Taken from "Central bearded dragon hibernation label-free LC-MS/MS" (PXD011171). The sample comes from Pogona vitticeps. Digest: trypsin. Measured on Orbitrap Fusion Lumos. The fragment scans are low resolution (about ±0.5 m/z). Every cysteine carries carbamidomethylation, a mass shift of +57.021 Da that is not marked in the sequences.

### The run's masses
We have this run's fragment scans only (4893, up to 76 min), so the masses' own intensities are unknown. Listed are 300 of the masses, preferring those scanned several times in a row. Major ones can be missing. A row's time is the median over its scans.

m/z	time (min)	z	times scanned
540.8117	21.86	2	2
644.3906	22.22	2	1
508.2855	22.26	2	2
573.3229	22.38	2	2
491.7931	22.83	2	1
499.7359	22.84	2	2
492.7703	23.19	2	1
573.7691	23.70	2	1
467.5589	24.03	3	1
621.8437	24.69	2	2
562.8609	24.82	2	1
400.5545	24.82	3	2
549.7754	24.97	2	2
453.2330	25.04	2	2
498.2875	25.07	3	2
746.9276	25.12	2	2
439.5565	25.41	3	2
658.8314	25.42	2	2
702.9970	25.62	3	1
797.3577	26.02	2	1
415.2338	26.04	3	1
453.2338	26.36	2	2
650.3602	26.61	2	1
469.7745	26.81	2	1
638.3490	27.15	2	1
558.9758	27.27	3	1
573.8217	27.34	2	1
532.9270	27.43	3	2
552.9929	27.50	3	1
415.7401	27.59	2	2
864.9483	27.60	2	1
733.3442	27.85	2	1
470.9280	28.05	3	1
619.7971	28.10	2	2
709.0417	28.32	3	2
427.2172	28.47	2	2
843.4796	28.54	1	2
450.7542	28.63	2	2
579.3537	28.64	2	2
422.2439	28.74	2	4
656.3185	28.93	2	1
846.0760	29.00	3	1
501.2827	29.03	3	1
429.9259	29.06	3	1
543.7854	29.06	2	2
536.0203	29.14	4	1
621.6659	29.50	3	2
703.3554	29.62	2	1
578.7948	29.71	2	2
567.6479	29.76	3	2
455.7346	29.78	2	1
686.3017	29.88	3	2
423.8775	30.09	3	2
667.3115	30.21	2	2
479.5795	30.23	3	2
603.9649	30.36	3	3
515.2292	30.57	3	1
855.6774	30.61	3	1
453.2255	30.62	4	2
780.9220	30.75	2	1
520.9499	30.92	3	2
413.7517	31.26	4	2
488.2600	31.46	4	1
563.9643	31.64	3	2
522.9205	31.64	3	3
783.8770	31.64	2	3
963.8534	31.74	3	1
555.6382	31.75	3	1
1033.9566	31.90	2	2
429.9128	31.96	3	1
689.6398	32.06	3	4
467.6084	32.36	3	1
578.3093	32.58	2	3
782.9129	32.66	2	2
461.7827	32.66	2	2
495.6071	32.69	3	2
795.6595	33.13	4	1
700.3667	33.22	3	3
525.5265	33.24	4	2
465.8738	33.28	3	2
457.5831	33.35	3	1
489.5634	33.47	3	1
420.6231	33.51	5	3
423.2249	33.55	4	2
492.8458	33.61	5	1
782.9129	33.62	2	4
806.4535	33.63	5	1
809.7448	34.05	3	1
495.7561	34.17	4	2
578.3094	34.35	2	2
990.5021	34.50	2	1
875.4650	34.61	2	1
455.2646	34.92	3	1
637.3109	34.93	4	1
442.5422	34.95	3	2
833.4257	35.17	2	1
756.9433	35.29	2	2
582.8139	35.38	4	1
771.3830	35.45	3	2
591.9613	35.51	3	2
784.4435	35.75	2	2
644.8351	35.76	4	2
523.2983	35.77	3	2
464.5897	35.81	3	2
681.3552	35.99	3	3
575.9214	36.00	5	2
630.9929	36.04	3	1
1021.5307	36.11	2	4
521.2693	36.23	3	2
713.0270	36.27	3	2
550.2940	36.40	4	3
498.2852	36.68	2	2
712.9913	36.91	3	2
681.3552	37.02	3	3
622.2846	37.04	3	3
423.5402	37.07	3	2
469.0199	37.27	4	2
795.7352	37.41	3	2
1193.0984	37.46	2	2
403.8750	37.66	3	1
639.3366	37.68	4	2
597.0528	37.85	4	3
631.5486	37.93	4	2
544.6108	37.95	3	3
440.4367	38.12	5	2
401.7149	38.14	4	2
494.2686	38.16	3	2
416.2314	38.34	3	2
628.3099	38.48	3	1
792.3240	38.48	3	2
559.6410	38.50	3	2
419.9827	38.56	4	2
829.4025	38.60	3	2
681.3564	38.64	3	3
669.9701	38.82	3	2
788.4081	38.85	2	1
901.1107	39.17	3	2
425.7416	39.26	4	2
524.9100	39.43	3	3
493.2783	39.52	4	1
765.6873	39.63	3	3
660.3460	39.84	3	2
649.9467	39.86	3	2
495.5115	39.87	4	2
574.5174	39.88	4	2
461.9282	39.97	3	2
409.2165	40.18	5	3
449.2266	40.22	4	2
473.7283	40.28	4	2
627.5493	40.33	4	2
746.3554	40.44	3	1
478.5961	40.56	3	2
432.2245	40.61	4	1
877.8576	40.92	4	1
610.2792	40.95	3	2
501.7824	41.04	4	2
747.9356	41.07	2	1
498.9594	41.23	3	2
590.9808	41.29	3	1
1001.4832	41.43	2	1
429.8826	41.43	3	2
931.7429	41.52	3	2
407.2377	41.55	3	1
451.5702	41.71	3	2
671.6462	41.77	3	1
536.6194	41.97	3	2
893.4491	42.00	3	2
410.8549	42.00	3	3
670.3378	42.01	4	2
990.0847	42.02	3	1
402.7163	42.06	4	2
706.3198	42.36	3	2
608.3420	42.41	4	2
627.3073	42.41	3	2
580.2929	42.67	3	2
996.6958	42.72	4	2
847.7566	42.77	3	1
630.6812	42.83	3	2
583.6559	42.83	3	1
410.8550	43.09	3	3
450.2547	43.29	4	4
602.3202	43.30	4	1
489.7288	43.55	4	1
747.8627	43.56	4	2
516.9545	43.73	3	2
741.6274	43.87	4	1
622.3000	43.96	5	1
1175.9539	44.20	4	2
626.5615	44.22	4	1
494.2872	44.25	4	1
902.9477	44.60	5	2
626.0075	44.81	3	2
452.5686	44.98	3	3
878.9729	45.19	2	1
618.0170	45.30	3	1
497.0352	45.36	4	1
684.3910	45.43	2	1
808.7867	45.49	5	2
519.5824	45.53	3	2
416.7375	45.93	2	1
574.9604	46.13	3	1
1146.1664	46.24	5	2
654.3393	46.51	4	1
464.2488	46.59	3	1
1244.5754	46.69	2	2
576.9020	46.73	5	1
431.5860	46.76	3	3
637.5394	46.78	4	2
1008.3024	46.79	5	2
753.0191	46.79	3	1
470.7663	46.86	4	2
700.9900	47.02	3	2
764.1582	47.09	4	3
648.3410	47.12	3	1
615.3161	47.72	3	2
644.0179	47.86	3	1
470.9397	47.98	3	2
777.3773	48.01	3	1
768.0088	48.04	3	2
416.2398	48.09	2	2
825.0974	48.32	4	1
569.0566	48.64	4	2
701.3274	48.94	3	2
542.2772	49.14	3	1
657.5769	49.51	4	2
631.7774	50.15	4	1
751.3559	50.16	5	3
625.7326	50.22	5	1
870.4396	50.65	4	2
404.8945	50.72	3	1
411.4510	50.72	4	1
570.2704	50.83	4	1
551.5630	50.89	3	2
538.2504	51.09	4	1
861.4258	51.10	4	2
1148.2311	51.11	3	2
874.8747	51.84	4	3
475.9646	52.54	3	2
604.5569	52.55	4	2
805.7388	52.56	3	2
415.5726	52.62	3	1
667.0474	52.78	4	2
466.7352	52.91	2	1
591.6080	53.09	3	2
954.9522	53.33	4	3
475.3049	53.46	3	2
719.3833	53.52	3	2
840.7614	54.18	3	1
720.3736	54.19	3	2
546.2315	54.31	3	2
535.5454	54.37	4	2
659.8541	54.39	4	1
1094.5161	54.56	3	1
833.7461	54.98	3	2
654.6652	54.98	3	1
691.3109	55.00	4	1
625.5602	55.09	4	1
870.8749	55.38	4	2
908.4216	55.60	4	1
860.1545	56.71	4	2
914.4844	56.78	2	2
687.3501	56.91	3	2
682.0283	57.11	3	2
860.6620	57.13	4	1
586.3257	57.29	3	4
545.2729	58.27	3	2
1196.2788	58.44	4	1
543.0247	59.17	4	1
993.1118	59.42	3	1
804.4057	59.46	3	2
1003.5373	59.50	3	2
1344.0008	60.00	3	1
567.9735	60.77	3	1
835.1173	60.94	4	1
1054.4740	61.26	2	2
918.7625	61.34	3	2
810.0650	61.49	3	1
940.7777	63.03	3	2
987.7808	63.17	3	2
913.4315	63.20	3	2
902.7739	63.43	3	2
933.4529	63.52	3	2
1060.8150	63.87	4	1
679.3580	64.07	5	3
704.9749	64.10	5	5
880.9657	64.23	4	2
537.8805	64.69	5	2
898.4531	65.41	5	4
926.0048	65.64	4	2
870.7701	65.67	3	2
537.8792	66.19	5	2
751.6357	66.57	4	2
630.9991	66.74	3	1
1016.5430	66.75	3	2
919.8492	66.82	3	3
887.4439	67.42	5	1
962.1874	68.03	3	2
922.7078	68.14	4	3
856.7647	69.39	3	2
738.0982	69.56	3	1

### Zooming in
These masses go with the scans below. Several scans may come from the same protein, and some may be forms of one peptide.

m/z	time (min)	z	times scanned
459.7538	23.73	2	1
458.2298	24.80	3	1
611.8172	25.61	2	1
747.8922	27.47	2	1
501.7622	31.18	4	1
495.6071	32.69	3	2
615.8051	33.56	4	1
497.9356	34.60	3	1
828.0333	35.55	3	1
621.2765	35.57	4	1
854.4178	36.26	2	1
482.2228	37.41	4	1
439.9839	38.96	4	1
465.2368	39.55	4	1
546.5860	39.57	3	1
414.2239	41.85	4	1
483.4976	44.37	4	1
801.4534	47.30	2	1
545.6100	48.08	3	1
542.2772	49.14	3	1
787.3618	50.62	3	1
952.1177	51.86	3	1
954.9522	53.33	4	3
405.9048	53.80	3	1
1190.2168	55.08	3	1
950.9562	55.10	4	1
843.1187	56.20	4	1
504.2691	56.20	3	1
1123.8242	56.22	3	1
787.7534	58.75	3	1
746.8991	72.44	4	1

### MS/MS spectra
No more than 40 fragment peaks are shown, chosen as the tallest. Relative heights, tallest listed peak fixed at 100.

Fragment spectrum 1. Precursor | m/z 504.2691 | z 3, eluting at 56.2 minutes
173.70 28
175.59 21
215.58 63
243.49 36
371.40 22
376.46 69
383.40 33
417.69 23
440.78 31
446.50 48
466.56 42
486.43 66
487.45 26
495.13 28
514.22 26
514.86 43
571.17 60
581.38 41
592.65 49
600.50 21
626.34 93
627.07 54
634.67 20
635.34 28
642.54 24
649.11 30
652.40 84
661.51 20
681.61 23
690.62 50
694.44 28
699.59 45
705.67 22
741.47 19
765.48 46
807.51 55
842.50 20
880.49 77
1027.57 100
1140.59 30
Peak identities:
- 581.38: y_4
- 652.40: y_5 +A
- 765.48: y_6 +I
- 383.40: y_6(2+)
- 880.49: y_7 +D
- 440.78: y_7(2+)
- 1027.57: y_8 +F
- 1140.59: y_9 +L
- 571.17: y_9(2+)
- 634.67: y_10(2+) +Q
- 699.59: y_11(2+) +E
- 842.50: b_7-NH3
- 514.22: y_8(2+) or b_9-H2O(2+)
Candidate: LEQLFDIADKYR (99%)
Source protein: 2',3'-cyclic-nucleotide 3'-phosphodiesterase (CNP, A0A6J0V362)

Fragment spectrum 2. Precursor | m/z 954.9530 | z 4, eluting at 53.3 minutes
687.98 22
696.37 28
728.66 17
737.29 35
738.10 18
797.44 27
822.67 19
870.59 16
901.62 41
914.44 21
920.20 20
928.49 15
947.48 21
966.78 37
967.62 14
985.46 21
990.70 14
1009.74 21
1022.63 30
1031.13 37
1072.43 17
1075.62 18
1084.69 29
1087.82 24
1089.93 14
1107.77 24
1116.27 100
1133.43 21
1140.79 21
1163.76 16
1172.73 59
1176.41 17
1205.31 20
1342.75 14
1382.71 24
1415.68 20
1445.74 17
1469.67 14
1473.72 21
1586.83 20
Peak identities:
- 696.37: y_6
- 797.44: y_7 +T
- 928.49: y_8 +M
- 985.46: y_9 +G
- 1072.43: y_10 +S
- 1415.68: y_14
- 901.62: y_18(2+)
- 966.78: y_19(2+) +M
- 1031.13: y_20(2+) +Q
- 1087.82: y_21(2+) +L
- 1116.27: y_22(2+) +G
- 1172.73: y_23(2+) +I
- 1009.74: y_29(3+)
- 1089.93: y_31(3+) +QL
- 947.48: b_8
- 1075.62: b_9 +Q
- 1473.72: b_13
- 737.29: b_13(2+)
- 1586.83: b_14 +I
- 822.67: b_15(2+) +G
- 1163.76: y_23-H2O(2+)
- 687.98: b_12(2+) or y_20(3+)
Candidate: GFSEEQLRQGQNVIGLQMGSNKGASQSGMTGYGM(ox)PR (95%)
Source protein: Transgelin (TAGLN3, A0A6J0V565)

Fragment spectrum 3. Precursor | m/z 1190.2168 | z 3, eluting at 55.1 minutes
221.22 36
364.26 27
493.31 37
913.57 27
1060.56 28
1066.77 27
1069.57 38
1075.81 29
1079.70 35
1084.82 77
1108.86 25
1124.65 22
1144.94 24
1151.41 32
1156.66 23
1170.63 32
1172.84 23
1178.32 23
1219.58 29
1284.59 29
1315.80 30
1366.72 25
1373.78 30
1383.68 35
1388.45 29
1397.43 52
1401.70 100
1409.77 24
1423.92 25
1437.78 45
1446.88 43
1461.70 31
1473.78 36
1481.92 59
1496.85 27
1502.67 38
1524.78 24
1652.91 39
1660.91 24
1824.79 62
Peak identities:
- 913.57: y_9
- 1060.56: y_10 +F
- 1401.70: y_13 +PDE
- 1502.67: y_14 +T
- 1066.77: y_20(2+)
- 1446.88: y_28(2+)
- 1481.92: y_29(2+) +A
- 1069.57: y_31(3+) +EI
- 1660.91: y_32(2+) +D
- 1156.66: y_33(3+) +F
- 364.26: b_3 +TFD
- 493.31: b_4 +E
- 1124.65: b_10
- 1366.72: b_13 +QGG
- 1437.78: b_14 +A
- 1524.78: b_15 +S
- 1652.91: b_16 +Q
- 1824.79: b_18 +GD
- 1084.82: b_21(2+) +NKT
- 1397.43: b_26(2+)
- 1079.70: b_31(3+)
- 1108.86: b_32(3+) +S
- 1151.41: b_33(3+) +Q
- 1075.81: b_21-H2O(2+)
- 1388.45: b_26-H2O(2+)
- 221.22: a_2
- 1409.77: a_14
Candidate: TFDEIASGFRQGGASQGDNKTPDEFHSLGADSQV (99%)
Source protein: Solute carrier family 2, facilitated glucose transporter member 1 (SLC2A1, A0ABM5EL50)

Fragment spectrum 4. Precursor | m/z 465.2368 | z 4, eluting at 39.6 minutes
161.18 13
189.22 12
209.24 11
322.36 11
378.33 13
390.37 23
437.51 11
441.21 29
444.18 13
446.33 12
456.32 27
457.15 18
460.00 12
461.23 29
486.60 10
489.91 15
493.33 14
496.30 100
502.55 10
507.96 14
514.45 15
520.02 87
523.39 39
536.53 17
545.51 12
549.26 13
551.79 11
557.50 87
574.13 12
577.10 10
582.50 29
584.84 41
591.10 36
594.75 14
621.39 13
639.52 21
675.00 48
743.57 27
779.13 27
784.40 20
Peak identities:
- 378.33: y_3 +ACK
- 493.33: y_4 +D
- 621.39: y_5 +K
- 784.40: y_6 +Y
- 514.45: y_8(2+) +DK
- 639.52: y_10(2+) +IH
- 675.00: y_11(2+) +A
- 743.57: y_12(2+) +H
- 496.30: y_12(3+)
- 779.13: y_13(2+) +A
- 520.02: y_13(3+)
- 557.50: y_14(3+) +L
- 591.10: y_15(3+) +T
- 189.22: b_2 +ST
- 161.18: a_2
Candidate: STLAHAIHDKYKDACK (99%)
Source protein: 2',3'-cyclic-nucleotide 3'-phosphodiesterase (CNP, A0A6J0V362)

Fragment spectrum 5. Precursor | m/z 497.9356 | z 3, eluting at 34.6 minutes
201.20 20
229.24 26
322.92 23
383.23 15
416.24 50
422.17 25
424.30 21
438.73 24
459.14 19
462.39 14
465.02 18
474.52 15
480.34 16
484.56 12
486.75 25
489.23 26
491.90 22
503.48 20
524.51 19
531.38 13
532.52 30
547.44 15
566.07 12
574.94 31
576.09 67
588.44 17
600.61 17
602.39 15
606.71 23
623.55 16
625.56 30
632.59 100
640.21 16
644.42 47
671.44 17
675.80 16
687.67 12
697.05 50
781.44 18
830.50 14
Peak identities:
- 547.44: y_5
- 644.42: y_6 +P
- 322.92: y_6(2+)
- 781.44: y_7 +H
- 532.52: y_10(2+) +GPK
- 576.09: y_11(2+) +S
- 632.59: y_12(2+) +L
- 422.17: y_12(3+)
- 697.05: y_13(2+) +E
- 229.24: b_2 +VE
- 201.20: a_2
Candidate: VELSGPKHPEGVSR (99%)
Source protein: Septin-9 isoform X1 (SEPTIN9, A0A6J0T3T9)

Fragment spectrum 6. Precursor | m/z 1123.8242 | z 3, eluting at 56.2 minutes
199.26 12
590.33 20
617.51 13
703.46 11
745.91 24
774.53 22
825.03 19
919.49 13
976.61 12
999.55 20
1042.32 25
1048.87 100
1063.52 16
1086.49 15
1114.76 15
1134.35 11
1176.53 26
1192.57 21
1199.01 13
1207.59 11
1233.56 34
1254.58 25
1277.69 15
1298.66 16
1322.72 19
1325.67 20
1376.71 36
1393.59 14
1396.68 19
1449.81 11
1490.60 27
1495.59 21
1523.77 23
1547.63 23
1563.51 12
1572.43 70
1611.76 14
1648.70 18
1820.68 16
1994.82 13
Peak identities:
- 590.33: y_4
- 703.46: y_5 +I
- 919.49: y_7 +SE
- 1176.53: y_9 +PC
- 1233.56: y_10 +G
- 617.51: y_10(2+)
- 1393.59: y_11 +C
- 1490.60: y_12 +P
- 745.91: y_12(2+)
- 1547.63: y_13 +G
- 774.53: y_13(2+)
- 1648.70: y_14 +T
- 825.03: y_14(2+)
- 1820.68: y_16 +GD
- 976.61: y_17(2+) +M
- 1134.35: y_19(2+) +WE
- 1207.59: y_20(2+) +F
- 1495.59: y_25(2+)
- 1523.77: y_26(2+) +G
- 1572.43: y_27(2+) +P
- 1048.87: y_27(3+)
- 199.26: a_2
- 1086.49: b_10-NH3 or y_28(3+)
Candidate: ILPGSMKDNFWEMGDTGPCGPCSEIHYDR (99%)
Source protein: Alanine--tRNA ligase (AARS1, A0A6J0V5X3)

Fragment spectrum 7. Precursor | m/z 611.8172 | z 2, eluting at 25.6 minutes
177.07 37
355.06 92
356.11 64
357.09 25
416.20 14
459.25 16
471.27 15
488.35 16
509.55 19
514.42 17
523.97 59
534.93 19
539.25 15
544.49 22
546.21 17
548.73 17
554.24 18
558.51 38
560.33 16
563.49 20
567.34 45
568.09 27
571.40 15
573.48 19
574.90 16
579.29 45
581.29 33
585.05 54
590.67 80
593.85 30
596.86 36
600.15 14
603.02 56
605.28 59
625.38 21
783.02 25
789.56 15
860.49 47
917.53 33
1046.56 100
Peak identities:
- 177.07: y_2 +SA
- 514.42: b_5
- 789.56: b_8 +SST
- 860.49: b_9 +A
- 917.53: b_10 +G
- 459.25: b_10(2+)
- 1046.56: b_11 +E
- 523.97: b_11(2+)
- 567.34: b_12(2+) +S
- 416.20: y_5-H2O
- 603.02: parent-H2O(2+)
Candidate: KKVTGSSTAGESA (99%)
Source protein: Receptor expression-enhancing protein (REEP2, A0A6J0TAF9)

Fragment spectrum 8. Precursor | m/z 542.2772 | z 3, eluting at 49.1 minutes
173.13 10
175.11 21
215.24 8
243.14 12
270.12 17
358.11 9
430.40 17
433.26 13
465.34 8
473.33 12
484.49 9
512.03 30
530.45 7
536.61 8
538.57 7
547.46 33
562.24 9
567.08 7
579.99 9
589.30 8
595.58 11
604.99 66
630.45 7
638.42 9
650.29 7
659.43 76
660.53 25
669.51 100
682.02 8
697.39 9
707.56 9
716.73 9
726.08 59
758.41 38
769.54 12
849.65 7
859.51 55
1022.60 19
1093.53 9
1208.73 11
Peak identities:
- 473.33: y_4
- 659.43: y_6 +GE
- 758.41: y_7 +V
- 859.51: y_8 +T
- 430.40: y_8(2+)
- 1022.60: y_9 +Y
- 512.03: y_9(2+)
- 1093.53: y_10 +A
- 547.46: y_10(2+)
- 1208.73: y_11 +D
- 604.99: y_11(2+)
- 669.51: y_12(2+) +E
- 484.49: y_13(3+) +L
- 769.54: y_14(2+) +S
- 270.12: b_3-H2O
- 175.11: y_1 or b_2
- 726.08: y_13(2+) or b_14(2+)
- 536.61: parent-H2O(3+)
- 660.53: y_6+i
Candidate: SSLEDAYTVGEGLKR (99%)
Source protein: IQ motif and SEC7 domain-containing protein 2 isoform X1 (IQSEC2, A0ABM5FQ86)

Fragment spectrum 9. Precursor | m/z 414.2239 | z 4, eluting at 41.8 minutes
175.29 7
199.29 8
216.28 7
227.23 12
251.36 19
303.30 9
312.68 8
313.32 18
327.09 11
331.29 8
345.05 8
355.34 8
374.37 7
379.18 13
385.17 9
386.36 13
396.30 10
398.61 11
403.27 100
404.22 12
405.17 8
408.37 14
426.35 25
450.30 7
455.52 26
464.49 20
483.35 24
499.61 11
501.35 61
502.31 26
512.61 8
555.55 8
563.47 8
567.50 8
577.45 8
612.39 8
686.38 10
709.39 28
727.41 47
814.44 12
Peak identities:
- 175.29: y_1 +R
- 303.30: y_2 +Q
- 501.35: y_4 +PT
- 251.36: y_4(2+)
- 727.41: y_6 +PE
- 403.27: b_3 +RMD
- 686.38: b_6 +VPS
- 814.44: b_7 +K
- 464.49: b_8(2+) +I
- 483.35: y_4-H2O
- 612.39: y_5-H2O
- 709.39: y_6-H2O
- 455.52: b_8-H2O(2+)
- 385.17: b_3-H2O or y_10(3+)
Candidate: RMDVPSKIPEPTQR (99%)
Source protein: Septin-9 isoform X1 (SEPTIN9, A0A6J0T3T9)

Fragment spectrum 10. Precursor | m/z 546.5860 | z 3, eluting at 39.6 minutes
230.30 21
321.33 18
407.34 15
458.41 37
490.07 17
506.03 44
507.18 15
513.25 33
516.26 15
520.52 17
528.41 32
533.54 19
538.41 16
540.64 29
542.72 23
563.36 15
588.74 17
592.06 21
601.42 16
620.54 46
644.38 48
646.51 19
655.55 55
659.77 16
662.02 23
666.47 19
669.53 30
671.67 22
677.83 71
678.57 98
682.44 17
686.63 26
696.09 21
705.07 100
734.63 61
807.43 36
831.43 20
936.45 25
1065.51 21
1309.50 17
Peak identities:
- 321.33: y_3 +SSK
- 458.41: y_4 +H
- 644.38: y_5 +W
- 807.43: y_6 +Y
- 936.45: y_7 +E
- 1065.51: y_8 +E
- 533.54: y_8(2+)
- 1309.50: y_10 +DE
- 655.55: y_10(2+)
- 705.07: y_11(2+) +V
- 513.25: y_12(3+) +K
- 230.30: b_2 +TK
- 831.43: b_7
- 659.77: b_10(2+) +YWH
- 646.51: y_10-H2O(2+)
- 696.09: y_11-H2O(2+)
- 407.34: b_7-H2O(2+)
- 540.64: parent-H2O(3+)
Candidate: TKVDEEEYWHSSK (99%)
Source protein: Spermatogenesis-defective protein 39 homolog (VIPAS39, A0A6J0TR49)

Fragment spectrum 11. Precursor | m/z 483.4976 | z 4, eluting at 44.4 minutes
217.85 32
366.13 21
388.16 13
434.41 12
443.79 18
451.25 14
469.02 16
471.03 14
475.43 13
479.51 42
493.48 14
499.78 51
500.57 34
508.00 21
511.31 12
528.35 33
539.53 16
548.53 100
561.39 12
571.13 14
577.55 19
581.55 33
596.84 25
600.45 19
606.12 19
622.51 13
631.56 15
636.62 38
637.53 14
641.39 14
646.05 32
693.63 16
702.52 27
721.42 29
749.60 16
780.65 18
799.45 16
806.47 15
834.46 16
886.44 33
Peak identities: -
Candidate: unassigned

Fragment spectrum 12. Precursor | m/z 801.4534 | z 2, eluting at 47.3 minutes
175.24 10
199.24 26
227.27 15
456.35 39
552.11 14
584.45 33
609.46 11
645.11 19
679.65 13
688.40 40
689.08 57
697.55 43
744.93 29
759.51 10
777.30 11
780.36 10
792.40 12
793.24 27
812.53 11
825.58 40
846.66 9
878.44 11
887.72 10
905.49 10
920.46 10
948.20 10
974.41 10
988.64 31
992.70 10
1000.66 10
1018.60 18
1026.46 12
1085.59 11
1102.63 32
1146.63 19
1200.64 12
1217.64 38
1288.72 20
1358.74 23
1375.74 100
Peak identities:
- 175.24: y_1 +R
- 456.35: y_4 +PAI
- 584.45: y_5 +Q
- 697.55: y_6 +I
- 825.58: y_7 +K
- 988.64: y_8 +Y
- 1102.63: y_9 +N
- 552.11: y_9(2+)
- 1217.64: y_10 +D
- 609.46: y_10(2+)
- 1288.72: y_11 +A
- 645.11: y_11(2+)
- 1375.74: y_12 +S
- 688.40: y_12(2+)
- 744.93: y_13(2+) +I
- 227.27: b_2 +II
- 777.30: b_7
- 905.49: b_8 +K
- 1018.60: b_9 +I
- 1146.63: b_10 +Q
- 1085.59: y_9-NH3
- 1200.64: y_10-NH3
- 1358.74: y_12-NH3
- 1000.66: b_9-H2O
- 199.24: a_2
- 792.40: parent-H2O(2+)
Candidate: IISADNYKIQPAIR (99%)
Source protein: 2',3'-cyclic-nucleotide 3'-phosphodiesterase (CNP, A0A6J0V362)

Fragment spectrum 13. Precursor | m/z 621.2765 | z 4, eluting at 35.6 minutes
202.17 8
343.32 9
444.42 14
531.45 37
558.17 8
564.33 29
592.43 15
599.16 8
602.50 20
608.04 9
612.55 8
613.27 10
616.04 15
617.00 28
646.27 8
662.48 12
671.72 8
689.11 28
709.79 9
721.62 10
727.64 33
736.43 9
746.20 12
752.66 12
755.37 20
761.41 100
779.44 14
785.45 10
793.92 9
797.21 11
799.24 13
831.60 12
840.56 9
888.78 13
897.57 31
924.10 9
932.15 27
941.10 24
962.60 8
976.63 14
Peak identities:
- 343.32: y_3 +APR
- 444.42: y_4 +T
- 531.45: y_5 +S
- 602.50: y_6 +A
- 564.33: y_16(3+)
- 727.64: y_20(3+)
- 761.41: y_21(3+) +T
- 202.17: b_2 +SN
- 897.57: b_16(2+)
- 941.10: b_17(2+) +S
- 976.63: b_18(2+) +A
- 558.17: y_16-H2O(3+)
- 932.15: b_17-H2O(2+)
- 617.00: parent-H2O(4+)
Candidate: SNTDEMDSRVRDTGNDSASTAPR (90%)
Source protein: Oxidation resistance protein 1 (OXR1, A0ABM5GCJ1)

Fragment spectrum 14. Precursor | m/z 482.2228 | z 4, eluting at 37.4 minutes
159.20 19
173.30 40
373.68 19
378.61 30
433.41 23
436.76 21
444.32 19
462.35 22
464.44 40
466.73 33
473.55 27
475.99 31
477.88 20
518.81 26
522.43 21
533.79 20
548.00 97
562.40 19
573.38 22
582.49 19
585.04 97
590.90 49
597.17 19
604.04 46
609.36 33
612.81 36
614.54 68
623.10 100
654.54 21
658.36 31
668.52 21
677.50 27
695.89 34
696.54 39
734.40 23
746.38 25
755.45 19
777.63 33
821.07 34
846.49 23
Relative to scan 10, this peptide measures about 288.13 Da heavier. Moved by the same mass, divided by the ion's charge: scan 10's y_3 to 609.36 (y_5 here), y_4 to 746.38 (y_6 here), y_8(2+) to 677.50 (y_10(2+) here).
Peak identities:
- 522.43: y_4
- 609.36: y_5 +S
- 746.38: y_6 +H
- 373.68: y_6(2+)
- 466.73: y_7(2+) +W
- 612.81: y_9(2+) +EY
- 677.50: y_10(2+) +E
- 444.32: b_4
- 573.38: b_5 +E
- 590.90: b_9(2+)
- 668.52: y_10-H2O(2+)
- 477.88: parent-H2O(4+)
- 159.20: imm W
Candidate: TKVDEEEYWHSSKCK (99%)
Source protein: Spermatogenesis-defective protein 39 homolog (VIPAS39, A0A6J0TR49)

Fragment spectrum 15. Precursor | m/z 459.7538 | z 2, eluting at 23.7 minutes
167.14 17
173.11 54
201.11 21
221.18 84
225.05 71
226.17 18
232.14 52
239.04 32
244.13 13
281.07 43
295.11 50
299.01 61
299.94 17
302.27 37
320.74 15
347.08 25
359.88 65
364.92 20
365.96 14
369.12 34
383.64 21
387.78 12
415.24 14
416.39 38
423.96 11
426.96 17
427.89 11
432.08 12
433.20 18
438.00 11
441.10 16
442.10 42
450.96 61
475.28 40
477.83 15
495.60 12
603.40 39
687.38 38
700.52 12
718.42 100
Peak identities:
- 232.14: y_2 +GR
- 347.08: y_3 +D
- 475.28: y_4 +K
- 603.40: y_5 +K
- 302.27: y_5(2+)
- 718.42: y_6 +D
- 359.88: y_6(2+)
- 416.39: y_7(2+) +L
- 201.11: b_2 +SL
- 687.38: b_6
- 173.11: a_2
- 450.96: parent-H2O(2+)
Candidate: SLDKKDGR (99%)
Source protein: Oxidation resistance protein 1 (OXR1, A0ABM5GCJ1)

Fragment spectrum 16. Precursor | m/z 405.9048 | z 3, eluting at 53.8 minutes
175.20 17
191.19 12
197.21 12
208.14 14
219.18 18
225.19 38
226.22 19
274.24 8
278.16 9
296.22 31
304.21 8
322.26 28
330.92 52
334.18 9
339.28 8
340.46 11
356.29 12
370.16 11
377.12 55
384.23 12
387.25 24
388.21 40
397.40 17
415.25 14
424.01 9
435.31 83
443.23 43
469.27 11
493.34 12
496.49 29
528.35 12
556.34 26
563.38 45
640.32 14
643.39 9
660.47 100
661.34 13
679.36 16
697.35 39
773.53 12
Peak identities:
- 175.20: y_1 +R
- 322.26: y_2 +F
- 435.31: y_3 +I
- 563.38: y_4 +K
- 660.47: y_5 +P
- 330.92: y_5(2+)
- 773.53: y_6 +L
- 387.25: y_6(2+)
- 496.49: y_8(2+) +AF
- 377.12: y_9(3+) +H
- 225.19: b_2 +SH
- 296.22: b_3 +A
- 443.23: b_4 +F
- 556.34: b_5 +L
- 304.21: y_2-H2O
- 643.39: y_5-NH3
- 278.16: b_3-H2O
- 197.21: a_2
- 415.25: a_4
- 661.34: y_5+i
Candidate: SHAFLPKIFR (99%)
Source protein: 2',3'-cyclic-nucleotide 3'-phosphodiesterase (CNP, A0A6J0V362)

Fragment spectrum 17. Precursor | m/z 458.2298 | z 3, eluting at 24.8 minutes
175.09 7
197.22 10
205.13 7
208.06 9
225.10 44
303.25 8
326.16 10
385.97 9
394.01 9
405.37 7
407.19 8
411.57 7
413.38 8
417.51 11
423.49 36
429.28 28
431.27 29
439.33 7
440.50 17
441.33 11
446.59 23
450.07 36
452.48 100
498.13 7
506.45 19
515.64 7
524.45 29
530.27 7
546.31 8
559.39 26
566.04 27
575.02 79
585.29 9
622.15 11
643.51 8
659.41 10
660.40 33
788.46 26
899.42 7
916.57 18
Peak identities:
- 175.09: y_1 +R
- 303.25: y_2 +Q
- 431.27: y_3 +Q
- 559.39: y_4 +K
- 660.40: y_5 +T
- 788.46: y_6 +Q
- 916.57: y_7 +Q
- 524.45: y_8(2+) +M
- 575.02: y_9(2+) +T
- 643.51: y_10(2+) +H
- 225.10: b_2 +SH
- 326.16: b_3 +T
- 585.29: b_5 +MQ
- 413.38: y_3-H2O
- 385.97: y_6-H2O(2+)
- 899.42: y_7-NH3
- 566.04: y_9-H2O(2+)
- 439.33: b_4-H2O
- 197.22: a_2
- 429.28: y_10(3+) or a_4
- 452.48: parent-H2O(3+)
Candidate: SHTMQQTKQQR (99%)
Source protein: Oxidation resistance protein 1 (OXR1, A0ABM5GCJ1)

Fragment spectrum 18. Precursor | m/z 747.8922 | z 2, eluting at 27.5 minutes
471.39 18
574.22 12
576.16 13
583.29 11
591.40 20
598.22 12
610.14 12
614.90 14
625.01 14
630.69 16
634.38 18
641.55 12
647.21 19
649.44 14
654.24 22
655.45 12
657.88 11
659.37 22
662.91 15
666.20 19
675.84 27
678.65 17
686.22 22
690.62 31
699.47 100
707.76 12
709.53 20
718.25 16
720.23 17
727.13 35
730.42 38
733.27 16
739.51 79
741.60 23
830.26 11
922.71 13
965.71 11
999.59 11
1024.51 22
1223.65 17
Peak identities:
- 471.39: y_4
- 699.47: y_6 +VE
- 965.71: y_8 +EH
- 659.37: b_6
- 1024.51: b_9 +HVE
- 1223.65: b_11 +KA
Candidate: SAQSREHVEKAPR (90%)
Source protein: Cytoplasmic 60S subunit biogenesis factor ZNF622 (ZNF622, A0A6J0SKP5)

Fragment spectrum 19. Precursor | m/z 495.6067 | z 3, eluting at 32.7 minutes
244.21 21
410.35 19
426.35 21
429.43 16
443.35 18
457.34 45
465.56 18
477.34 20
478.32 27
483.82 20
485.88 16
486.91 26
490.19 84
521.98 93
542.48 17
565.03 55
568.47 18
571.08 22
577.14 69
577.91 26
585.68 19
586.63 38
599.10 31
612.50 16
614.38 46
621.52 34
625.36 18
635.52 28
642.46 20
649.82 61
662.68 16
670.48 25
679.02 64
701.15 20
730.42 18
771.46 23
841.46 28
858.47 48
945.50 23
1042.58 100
Peak identities:
- 244.21: y_2 +PK
- 642.46: y_5 +ERI
- 771.46: y_6 +E
- 858.47: y_7 +S
- 945.50: y_8 +S
- 1042.58: y_9 +P
- 521.98: y_9(2+)
- 585.68: y_10(2+) +Q
- 635.52: y_11(2+) +V
- 679.02: y_12(2+) +S
- 443.35: b_4
- 486.91: b_9(2+)
- 565.03: b_10(2+) +R
- 621.52: b_11(2+) +I
- 625.36: y_5-NH3
- 841.46: y_7-NH3
- 426.35: b_4-NH3
- 612.50: b_11-H2O(2+)
Candidate: KSVQPSSEERIPK (99%)
Source protein: Septin-9 isoform X1 (SEPTIN9, A0A6J0T3T9)

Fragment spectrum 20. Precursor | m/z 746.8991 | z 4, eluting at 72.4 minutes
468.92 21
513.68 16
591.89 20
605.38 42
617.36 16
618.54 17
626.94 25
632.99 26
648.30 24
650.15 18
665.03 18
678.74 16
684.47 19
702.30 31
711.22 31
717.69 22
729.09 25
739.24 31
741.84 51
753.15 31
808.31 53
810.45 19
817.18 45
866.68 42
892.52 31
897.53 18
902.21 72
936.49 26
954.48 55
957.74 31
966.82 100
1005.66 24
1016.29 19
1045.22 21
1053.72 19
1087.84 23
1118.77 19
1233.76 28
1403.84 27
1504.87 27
Peak identities:
- 892.52: y_7
- 1005.66: y_8 +L
- 1118.77: y_9 +L
- 1233.76: y_10 +D
- 617.36: y_10(2+)
- 1403.84: y_12 +GI
- 1504.87: y_13 +T
- 753.15: y_13(2+)
- 817.18: y_14(2+) +Q
- 866.68: y_15(2+) +V
- 902.21: y_16(2+) +A
- 966.82: y_17(2+) +E
- 1016.29: y_18(2+) +V
- 739.24: b_7
- 810.45: b_8 +A
- 897.53: b_9 +S
- 954.48: b_10 +G
- 591.89: b_12(2+) +VE
- 957.74: y_17-H2O(2+)
- 936.49: b_10-H2O
Candidate: AHVTLGCASGVEAVQTGIDLLEFVKLEK (99%)
Source protein: 2',3'-cyclic-nucleotide 3'-phosphodiesterase (CNP, A0A6J0V362)

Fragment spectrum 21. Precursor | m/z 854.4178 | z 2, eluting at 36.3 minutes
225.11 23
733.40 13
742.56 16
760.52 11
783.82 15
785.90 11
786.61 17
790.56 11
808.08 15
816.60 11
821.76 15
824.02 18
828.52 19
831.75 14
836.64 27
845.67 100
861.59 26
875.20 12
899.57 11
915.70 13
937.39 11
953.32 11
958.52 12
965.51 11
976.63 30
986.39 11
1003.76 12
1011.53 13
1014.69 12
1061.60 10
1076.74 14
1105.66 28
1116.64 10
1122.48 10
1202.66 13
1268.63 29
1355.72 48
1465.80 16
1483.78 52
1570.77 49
Peak identities:
- 760.52: y_7
- 861.59: y_8 +T
- 976.63: y_9 +D
- 1105.66: y_10 +E
- 1268.63: y_11 +Y
- 1355.72: y_12 +S
- 1483.78: y_13 +Q
- 1570.77: y_14 +S
- 785.90: y_14(2+)
- 225.11: b_2 +HS
- 958.52: y_9-H2O
- 1465.80: y_13-H2O
- 733.40: y_13-H2O(2+)
- 742.56: y_13(2+) or y_7-H2O
- 845.67: parent-H2O(2+)
Candidate: HSQSYEDTTSVGLKR (99%)
Source protein: Inward rectifier potassium channel 16 (KCNJ16, A0A6J0TF46)

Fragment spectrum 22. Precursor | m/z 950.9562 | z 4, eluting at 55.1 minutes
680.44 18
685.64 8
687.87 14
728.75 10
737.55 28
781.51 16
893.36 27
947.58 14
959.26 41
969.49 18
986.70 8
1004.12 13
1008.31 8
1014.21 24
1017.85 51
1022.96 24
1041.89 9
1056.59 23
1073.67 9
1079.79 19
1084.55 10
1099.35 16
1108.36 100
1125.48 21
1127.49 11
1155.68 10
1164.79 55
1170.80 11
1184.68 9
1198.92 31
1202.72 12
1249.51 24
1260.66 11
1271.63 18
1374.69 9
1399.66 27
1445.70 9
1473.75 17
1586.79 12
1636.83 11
Compared with scan 2, this peptide measures about 15.99 Da lighter. Recurring here: that scan's b_8, b_13, b_13(2+) and b_14. Moved by the same mass: scan 2's y_6 to 680.44, y_7 to 781.51, y_9 to 969.49, y_10 to 1056.59, y_14 to 1399.66.
Peak identities:
- 680.44: y_6
- 781.51: y_7 +T
- 969.49: y_9 +GM
- 1056.59: y_10 +S
- 1184.68: y_11 +Q
- 1271.63: y_12 +S
- 1399.66: y_14 +GA
- 893.36: y_18(2+)
- 959.26: y_19(2+) +M
- 1022.96: y_20(2+) +Q
- 1079.79: y_21(2+) +L
- 1108.36: y_22(2+) +G
- 1164.79: y_23(2+) +I
- 1170.80: y_33(3+)
- 947.58: b_8
- 1260.66: b_11 +QGQ
- 1374.69: b_12 +N
- 687.87: b_12(2+)
- 1473.75: b_13 +V
- 737.55: b_13(2+)
- 1586.79: b_14 +I
- 1014.21: y_20-H2O(2+)
- 1155.68: y_23-H2O(2+)
- 1445.70: b_28(2+) or a_13
Candidate: GFSEEQLRQGQNVIGLQMGSNKGASQSGMTGYGMPR (99%)
Source protein: Transgelin (TAGLN3, A0A6J0V565)

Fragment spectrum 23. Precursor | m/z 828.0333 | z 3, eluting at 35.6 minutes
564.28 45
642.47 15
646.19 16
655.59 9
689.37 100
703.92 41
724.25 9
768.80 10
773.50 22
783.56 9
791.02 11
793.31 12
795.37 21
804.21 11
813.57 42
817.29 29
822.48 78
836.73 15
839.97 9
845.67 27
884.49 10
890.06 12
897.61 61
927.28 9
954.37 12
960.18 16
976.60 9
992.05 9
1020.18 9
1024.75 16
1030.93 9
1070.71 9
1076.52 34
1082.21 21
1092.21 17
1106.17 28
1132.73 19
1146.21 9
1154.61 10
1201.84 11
Same neutral mass as scan 13, at another charge and at about the same time. Recurring here: that scan's b_16(2+), b_18(2+) and y_16(3+).
Peak identities:
- 689.37: y_7
- 804.21: y_8 +D
- 1076.52: y_11 +TGN
- 724.25: y_14(2+) +VRD
- 845.67: y_16(2+) +SR
- 564.28: y_16(3+)
- 793.31: b_7
- 703.92: b_12(2+)
- 839.97: b_15(2+) +TGN
- 897.61: b_16(2+) +D
- 976.60: b_18(2+) +SA
- 1020.18: b_19(2+) +S
- 1070.71: b_20(2+) +T
- 1106.17: b_21(2+) +A
- 1154.61: b_22(2+) +P
- 646.19: y_18(3+) or b_11(2+)
- 822.48: parent-H2O(3+)
Candidate: SNTDEMDSRVRDTGNDSASTAPR (99%)
Source protein: Oxidation resistance protein 1 (OXR1, A0ABM5GCJ1)

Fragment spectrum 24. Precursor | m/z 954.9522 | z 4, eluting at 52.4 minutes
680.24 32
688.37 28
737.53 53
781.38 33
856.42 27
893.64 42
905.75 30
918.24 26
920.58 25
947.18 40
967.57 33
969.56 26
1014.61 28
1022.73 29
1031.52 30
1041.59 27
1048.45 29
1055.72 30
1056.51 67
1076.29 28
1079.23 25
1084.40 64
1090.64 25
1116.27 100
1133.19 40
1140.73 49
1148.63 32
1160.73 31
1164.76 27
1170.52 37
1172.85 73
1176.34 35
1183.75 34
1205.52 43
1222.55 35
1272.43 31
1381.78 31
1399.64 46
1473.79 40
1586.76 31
Same precursor as scan 2. A modification may sit on another residue here, which would move the fragments between the two sites. The peaks in common include scan 2's b_13, b_13(2+), b_14, y_22(2+) and y_23(2+).
Peak identities:
- 680.24: y_6
- 781.38: y_7 +T
- 969.56: y_9 +GM
- 1056.51: y_10 +S
- 1399.64: y_14
- 893.64: y_18(2+)
- 1116.27: y_22(2+)
- 1172.85: y_23(2+) +I
- 1222.55: y_24(2+) +V
- 1473.79: b_13
- 737.53: b_13(2+)
- 1586.76: b_14 +I
Candidate: GFSEEQLRQGQNVIGLQM(ox)GSNKGASQSGMTGYGMPR (90%)
Source protein: Transgelin (TAGLN3, A0A6J0V565)

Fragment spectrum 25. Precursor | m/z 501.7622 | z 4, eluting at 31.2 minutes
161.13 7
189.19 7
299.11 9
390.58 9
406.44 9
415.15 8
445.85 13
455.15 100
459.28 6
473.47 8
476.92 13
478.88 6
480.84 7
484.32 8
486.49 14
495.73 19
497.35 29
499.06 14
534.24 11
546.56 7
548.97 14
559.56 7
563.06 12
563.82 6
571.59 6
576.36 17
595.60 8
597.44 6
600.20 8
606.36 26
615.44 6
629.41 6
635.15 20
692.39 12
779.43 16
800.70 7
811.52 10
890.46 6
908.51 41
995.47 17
Peak identities:
- 615.44: y_5
- 811.52: y_7 +PV
- 406.44: y_7(2+)
- 908.51: y_8 +P
- 455.15: y_8(2+)
- 800.70: y_14(2+)
- 534.24: y_14(3+)
- 563.06: y_15(3+) +S
- 606.36: y_16(3+) +E
- 635.15: y_17(3+) +S
- 189.19: b_2 +TS
- 548.97: b_10(2+)
- 890.46: y_8-H2O
- 484.32: b_5-H2O
- 161.13: a_2
- 497.35: parent-H2O(4+)
Candidate: TSESPSRHVDPPVQRSPK (90%)
Source protein: Septin-9 isoform X1 (SEPTIN9, A0A6J0T3T9)

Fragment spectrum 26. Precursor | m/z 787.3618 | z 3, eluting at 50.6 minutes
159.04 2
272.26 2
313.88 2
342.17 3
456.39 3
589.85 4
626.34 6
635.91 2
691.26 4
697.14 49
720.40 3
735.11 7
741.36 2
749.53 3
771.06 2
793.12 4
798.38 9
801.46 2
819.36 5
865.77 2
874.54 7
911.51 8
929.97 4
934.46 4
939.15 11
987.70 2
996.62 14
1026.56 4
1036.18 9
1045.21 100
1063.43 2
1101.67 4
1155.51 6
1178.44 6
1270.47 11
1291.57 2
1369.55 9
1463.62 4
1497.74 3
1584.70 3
Peak identities:
- 626.34: y_4
- 313.88: y_4(2+)
- 741.36: y_5 +D
- 798.38: y_6 +G
- 911.51: y_7 +L
- 1026.56: y_8 +D
- 1155.51: y_9 +E
- 1270.47: y_10 +D
- 1369.55: y_11 +V
- 1497.74: y_12 +K
- 749.53: y_12(2+)
- 1584.70: y_13 +S
- 793.12: y_13(2+)
- 874.54: y_14(2+) +Y
- 939.15: y_15(2+) +E
- 996.62: y_16(2+) +D
- 1045.21: y_17(2+) +P
- 697.14: y_17(3+)
- 1101.67: y_18(2+) +I
- 159.04: b_2 +SA
- 272.26: b_3 +I
- 929.97: y_15-H2O(2+)
- 1036.18: y_17-H2O(2+)
Candidate: SAIPDEYSKVDEDLGDYCKR (99%)
Source protein: 2',3'-cyclic-nucleotide 3'-phosphodiesterase (CNP, A0A6J0V362)

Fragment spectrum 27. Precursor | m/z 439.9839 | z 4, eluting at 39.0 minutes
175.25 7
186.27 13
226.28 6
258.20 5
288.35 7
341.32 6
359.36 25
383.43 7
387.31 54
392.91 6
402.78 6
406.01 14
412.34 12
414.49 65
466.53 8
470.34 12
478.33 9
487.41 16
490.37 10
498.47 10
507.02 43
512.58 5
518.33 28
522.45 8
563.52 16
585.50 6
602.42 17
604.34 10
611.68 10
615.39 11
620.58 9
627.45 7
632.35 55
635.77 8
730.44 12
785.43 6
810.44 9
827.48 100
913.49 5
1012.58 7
Peak identities:
- 175.25: y_1 +R
- 288.35: y_2 +L
- 359.36: y_3 +A
- 487.41: y_4 +Q
- 602.42: y_5 +D
- 730.44: y_6 +Q
- 827.48: y_7 +P
- 414.49: y_7(2+)
- 478.33: y_8(2+) +K
- 1012.58: y_9 +G
- 507.02: y_9(2+)
- 563.52: y_10(2+) +I
- 620.58: y_11(2+) +N
- 258.20: b_2 +RT
- 387.31: b_3 +E
- 518.33: b_4 +M
- 632.35: b_5 +N
- 635.77: b_11(2+)
- 341.32: y_3-H2O
- 470.34: y_4-NH3
- 615.39: b_5-NH3
- 785.43: b_7-NH3
- 392.91: b_7-H2O(2+)
- 913.49: b_8-NH3
- 490.37: a_4
- 604.34: a_5
Candidate: RTEMNIGKPQDQALR (99%)
Source protein: Septin-9 isoform X1 (SEPTIN9, A0A6J0T3T9)

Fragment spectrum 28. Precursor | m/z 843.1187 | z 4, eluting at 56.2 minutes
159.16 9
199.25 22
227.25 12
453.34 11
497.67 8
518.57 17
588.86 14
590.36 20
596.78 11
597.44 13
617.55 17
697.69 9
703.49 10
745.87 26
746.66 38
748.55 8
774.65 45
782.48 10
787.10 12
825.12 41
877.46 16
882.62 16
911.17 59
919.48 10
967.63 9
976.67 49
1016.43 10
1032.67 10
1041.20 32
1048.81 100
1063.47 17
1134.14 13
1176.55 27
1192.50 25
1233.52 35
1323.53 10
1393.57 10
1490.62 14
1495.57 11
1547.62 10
The same neutral mass as scan 6, in a different charge state and at about the same time. Shared peaks include that scan's y_12(2+), y_13, y_13(2+), y_14(2+), y_17(2+), y_19(2+), y_25(2+) and y_27(3+).
Peak identities:
- 453.34: y_3 +YDR
- 590.36: y_4 +H
- 703.49: y_5 +I
- 919.48: y_7 +SE
- 1176.55: y_9 +PC
- 1233.52: y_10 +G
- 617.55: y_10(2+)
- 1393.57: y_11 +C
- 1490.62: y_12 +P
- 745.87: y_12(2+)
- 1547.62: y_13 +G
- 774.65: y_13(2+)
- 825.12: y_14(2+) +T
- 882.62: y_15(2+) +D
- 911.17: y_16(2+) +G
- 976.67: y_17(2+) +M
- 1041.20: y_18(2+) +E
- 1134.14: y_19(2+) +W
- 1495.57: y_25(2+)
- 1016.43: y_26(3+) +G
- 1048.81: y_27(3+) +P
- 227.25: b_2 +IL
- 199.25: a_2
- 588.86: y_9(2+) or y_15(3+)
- 159.16: imm W
Candidate: ILPGSMKDNFWEMGDTGPCGPCSEIHYDR (99%)
Source protein: Alanine--tRNA ligase (AARS1, A0A6J0V5X3)

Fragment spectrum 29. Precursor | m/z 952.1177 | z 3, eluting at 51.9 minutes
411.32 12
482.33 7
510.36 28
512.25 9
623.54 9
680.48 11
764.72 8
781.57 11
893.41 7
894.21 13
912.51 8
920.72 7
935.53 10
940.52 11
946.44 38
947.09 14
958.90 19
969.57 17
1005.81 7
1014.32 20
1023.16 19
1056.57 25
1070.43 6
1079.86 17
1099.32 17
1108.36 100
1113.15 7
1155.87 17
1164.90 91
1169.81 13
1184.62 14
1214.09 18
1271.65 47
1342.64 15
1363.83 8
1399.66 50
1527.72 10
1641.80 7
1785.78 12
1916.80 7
Relative to scan 22, this peptide measures about 946.46 Da lighter. The peaks in common include that scan's y_12, y_14, y_18(2+), y_19(2+), y_20(2+), y_21(2+), y_22(2+) and y_23(2+).
Peak identities:
- 623.54: y_5
- 680.48: y_6 +G
- 781.57: y_7 +T
- 912.51: y_8 +M
- 969.57: y_9 +G
- 1056.57: y_10 +S
- 1184.62: y_11 +Q
- 1271.65: y_12 +S
- 1342.64: y_13 +A
- 1399.66: y_14 +G
- 1527.72: y_15 +K
- 764.72: y_15(2+)
- 1641.80: y_16 +N
- 1785.78: y_18 +GS
- 893.41: y_18(2+)
- 1916.80: y_19 +M
- 958.90: y_19(2+)
- 1023.16: y_20(2+) +Q
- 1079.86: y_21(2+) +L
- 1108.36: y_22(2+) +G
- 1164.90: y_23(2+) +I
- 1214.09: y_24(2+) +V
- 1363.83: y_27(2+) +GQN
- 1099.32: y_22-H2O(2+)
- 1155.87: y_23-H2O(2+)
- 411.32: b_4-NH3
- 920.72: b_9-H2O
- 510.36: b_5-NH3 or y_15(3+)
- 946.44: parent-H2O(3+)
Candidate: QGQNVIGLQMGSNKGASQSGMTGYGMPR (99%)
Source protein: Transgelin (TAGLN3, A0A6J0V565)

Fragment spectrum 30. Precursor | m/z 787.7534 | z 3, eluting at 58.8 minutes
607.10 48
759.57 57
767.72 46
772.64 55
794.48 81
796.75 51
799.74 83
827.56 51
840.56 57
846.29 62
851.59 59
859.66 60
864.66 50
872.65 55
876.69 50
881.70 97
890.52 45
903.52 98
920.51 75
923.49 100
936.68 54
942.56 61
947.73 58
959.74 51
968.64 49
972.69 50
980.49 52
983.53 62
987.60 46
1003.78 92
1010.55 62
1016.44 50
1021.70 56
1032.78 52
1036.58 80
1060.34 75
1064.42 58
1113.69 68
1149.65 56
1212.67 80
Peak identities:
- 794.48: y_8
- 923.49: y_9 +E
- 1036.58: y_10 +L
- 1149.65: y_11 +I
- 1003.78: y_19(2+)
- 903.52: b_8
- 1113.69: b_10 +PL
- 1212.67: b_11 +V
- 607.10: b_11(2+)
Candidate: LIEAHPNQPLVILEMESGATAK (90%)
Source protein: Alanine--tRNA ligase (AARS1, A0A6J0V5X3)

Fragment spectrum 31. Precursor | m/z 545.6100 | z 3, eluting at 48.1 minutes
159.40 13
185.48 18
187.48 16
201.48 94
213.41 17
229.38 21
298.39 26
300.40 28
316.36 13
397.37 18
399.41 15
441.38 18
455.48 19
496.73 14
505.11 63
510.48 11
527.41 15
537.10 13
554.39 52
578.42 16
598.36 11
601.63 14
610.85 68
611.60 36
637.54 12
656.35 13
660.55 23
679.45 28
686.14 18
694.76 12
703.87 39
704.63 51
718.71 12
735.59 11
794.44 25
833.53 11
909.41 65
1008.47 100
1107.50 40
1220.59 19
Peak identities:
- 441.38: y_3 +HER
- 578.42: y_4 +H
- 679.45: y_5 +T
- 794.44: y_6 +D
- 909.41: y_7 +D
- 455.48: y_7(2+)
- 1008.47: y_8 +V
- 505.11: y_8(2+)
- 1107.50: y_9 +V
- 554.39: y_9(2+)
- 1220.59: y_10 +L
- 610.85: y_10(2+)
- 660.55: y_11(2+) +V
- 703.87: y_12(2+) +S
- 229.38: b_2 +DI
- 316.36: b_3 +S
- 397.37: b_4-H2O
- 510.48: b_5-H2O
Candidate: DISVLVVDDTHHER (99%)
Source protein: 2',3'-cyclic-nucleotide 3'-phosphodiesterase (CNP, A0A6J0V362)

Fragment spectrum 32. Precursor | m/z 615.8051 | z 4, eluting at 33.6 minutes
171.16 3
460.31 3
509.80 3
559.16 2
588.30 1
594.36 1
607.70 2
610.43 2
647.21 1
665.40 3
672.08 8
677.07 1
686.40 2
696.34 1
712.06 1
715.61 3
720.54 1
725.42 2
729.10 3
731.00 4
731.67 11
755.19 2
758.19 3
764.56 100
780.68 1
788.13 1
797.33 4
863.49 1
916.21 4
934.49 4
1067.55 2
Peak identities: -
Candidate: no peptide assigned

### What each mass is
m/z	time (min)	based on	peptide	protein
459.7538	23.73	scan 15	SLDKKDGR	OXR1
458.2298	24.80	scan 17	SHTMQQTKQQR	OXR1
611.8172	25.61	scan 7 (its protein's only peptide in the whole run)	KKVTGSSTAGESA	REEP2 (rests on one peptide)
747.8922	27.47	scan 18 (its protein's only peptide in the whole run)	SAQSREHVEKAPR	ZNF622 (rests on one peptide)
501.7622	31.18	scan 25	TSESPSRHVDPPVQRSPK	SEPTIN9
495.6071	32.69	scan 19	KSVQPSSEERIPK	SEPTIN9
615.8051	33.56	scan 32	not assigned	-
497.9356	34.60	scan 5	VELSGPKHPEGVSR	SEPTIN9
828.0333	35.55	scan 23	SNTDEMDSRVRDTGNDSASTAPR	OXR1
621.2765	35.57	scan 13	SNTDEMDSRVRDTGNDSASTAPR	OXR1
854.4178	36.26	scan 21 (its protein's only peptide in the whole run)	HSQSYEDTTSVGLKR	KCNJ16 (rests on one peptide)
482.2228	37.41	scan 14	TKVDEEEYWHSSKCK	VIPAS39
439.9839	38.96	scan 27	RTEMNIGKPQDQALR	SEPTIN9
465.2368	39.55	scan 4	STLAHAIHDKYKDACK	CNP
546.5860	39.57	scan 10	TKVDEEEYWHSSK	VIPAS39
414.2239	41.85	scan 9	RMDVPSKIPEPTQR	SEPTIN9
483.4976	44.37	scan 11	not assigned	-
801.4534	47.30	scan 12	IISADNYKIQPAIR	CNP
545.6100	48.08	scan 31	DISVLVVDDTHHER	CNP
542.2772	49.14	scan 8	SSLEDAYTVGEGLKR	IQSEC2
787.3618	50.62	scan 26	SAIPDEYSKVDEDLGDYCKR	CNP
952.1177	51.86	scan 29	QGQNVIGLQMGSNKGASQSGMTGYGMPR	TAGLN3
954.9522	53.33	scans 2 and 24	GFSEEQLRQGQNVIGLQMGSNKGASQSGMTGYGM(ox)PR	TAGLN3
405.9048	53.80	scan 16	SHAFLPKIFR	CNP
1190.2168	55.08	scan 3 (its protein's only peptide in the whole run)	TFDEIASGFRQGGASQGDNKTPDEFHSLGADSQV	SLC2A1 (rests on one peptide)
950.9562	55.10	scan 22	GFSEEQLRQGQNVIGLQMGSNKGASQSGMTGYGMPR	TAGLN3
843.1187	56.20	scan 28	ILPGSMKDNFWEMGDTGPCGPCSEIHYDR	AARS1
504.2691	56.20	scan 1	LEQLFDIADKYR	CNP
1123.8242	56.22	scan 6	ILPGSMKDNFWEMGDTGPCGPCSEIHYDR	AARS1
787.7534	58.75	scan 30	LIEAHPNQPLVILEMESGATAK	AARS1
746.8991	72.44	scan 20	AHVTLGCASGVEAVQTGIDLLEFVKLEK	CNP

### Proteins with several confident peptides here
- Scans 1, 4, 12, 16, 20, 26 and 31: 7 peptides of 2',3'-cyclic-nucleotide 3'-phosphodiesterase (CNP, A0A6J0V362). These scans cover residues 51-60, 105-168, 171-182 and 371-398 of its 464 residues.
- Scans 2, 22, 24 and 29: 2 peptides of Transgelin (TAGLN3, A0A6J0V565). These scans cover residues 161-196 of its 199 residues.
- Scans 5, 9, 19, 25 and 27: 5 peptides of Septin-9 isoform X1 (SEPTIN9, A0A6J0T3T9). These scans cover residues 73-90, 96-109, 151-179 and 333-345 of its 594 residues.
- Scans 6, 28 and 30: 2 peptides of Alanine--tRNA ligase (AARS1, A0A6J0V5X3). These scans cover residues 207-235 and 889-910 of its 1009 residues.
- Scans 10 and 14: 2 peptides of Spermatogenesis-defective protein 39 homolog (VIPAS39, A0A6J0TR49). These scans cover residues 4-18 of its 488 residues.
- Scans 13, 15, 17 and 23: 3 peptides of Oxidation resistance protein 1 (OXR1, A0ABM5GCJ1). These scans cover residues 94-101, 323-345 and 508-518 of its 871 residues.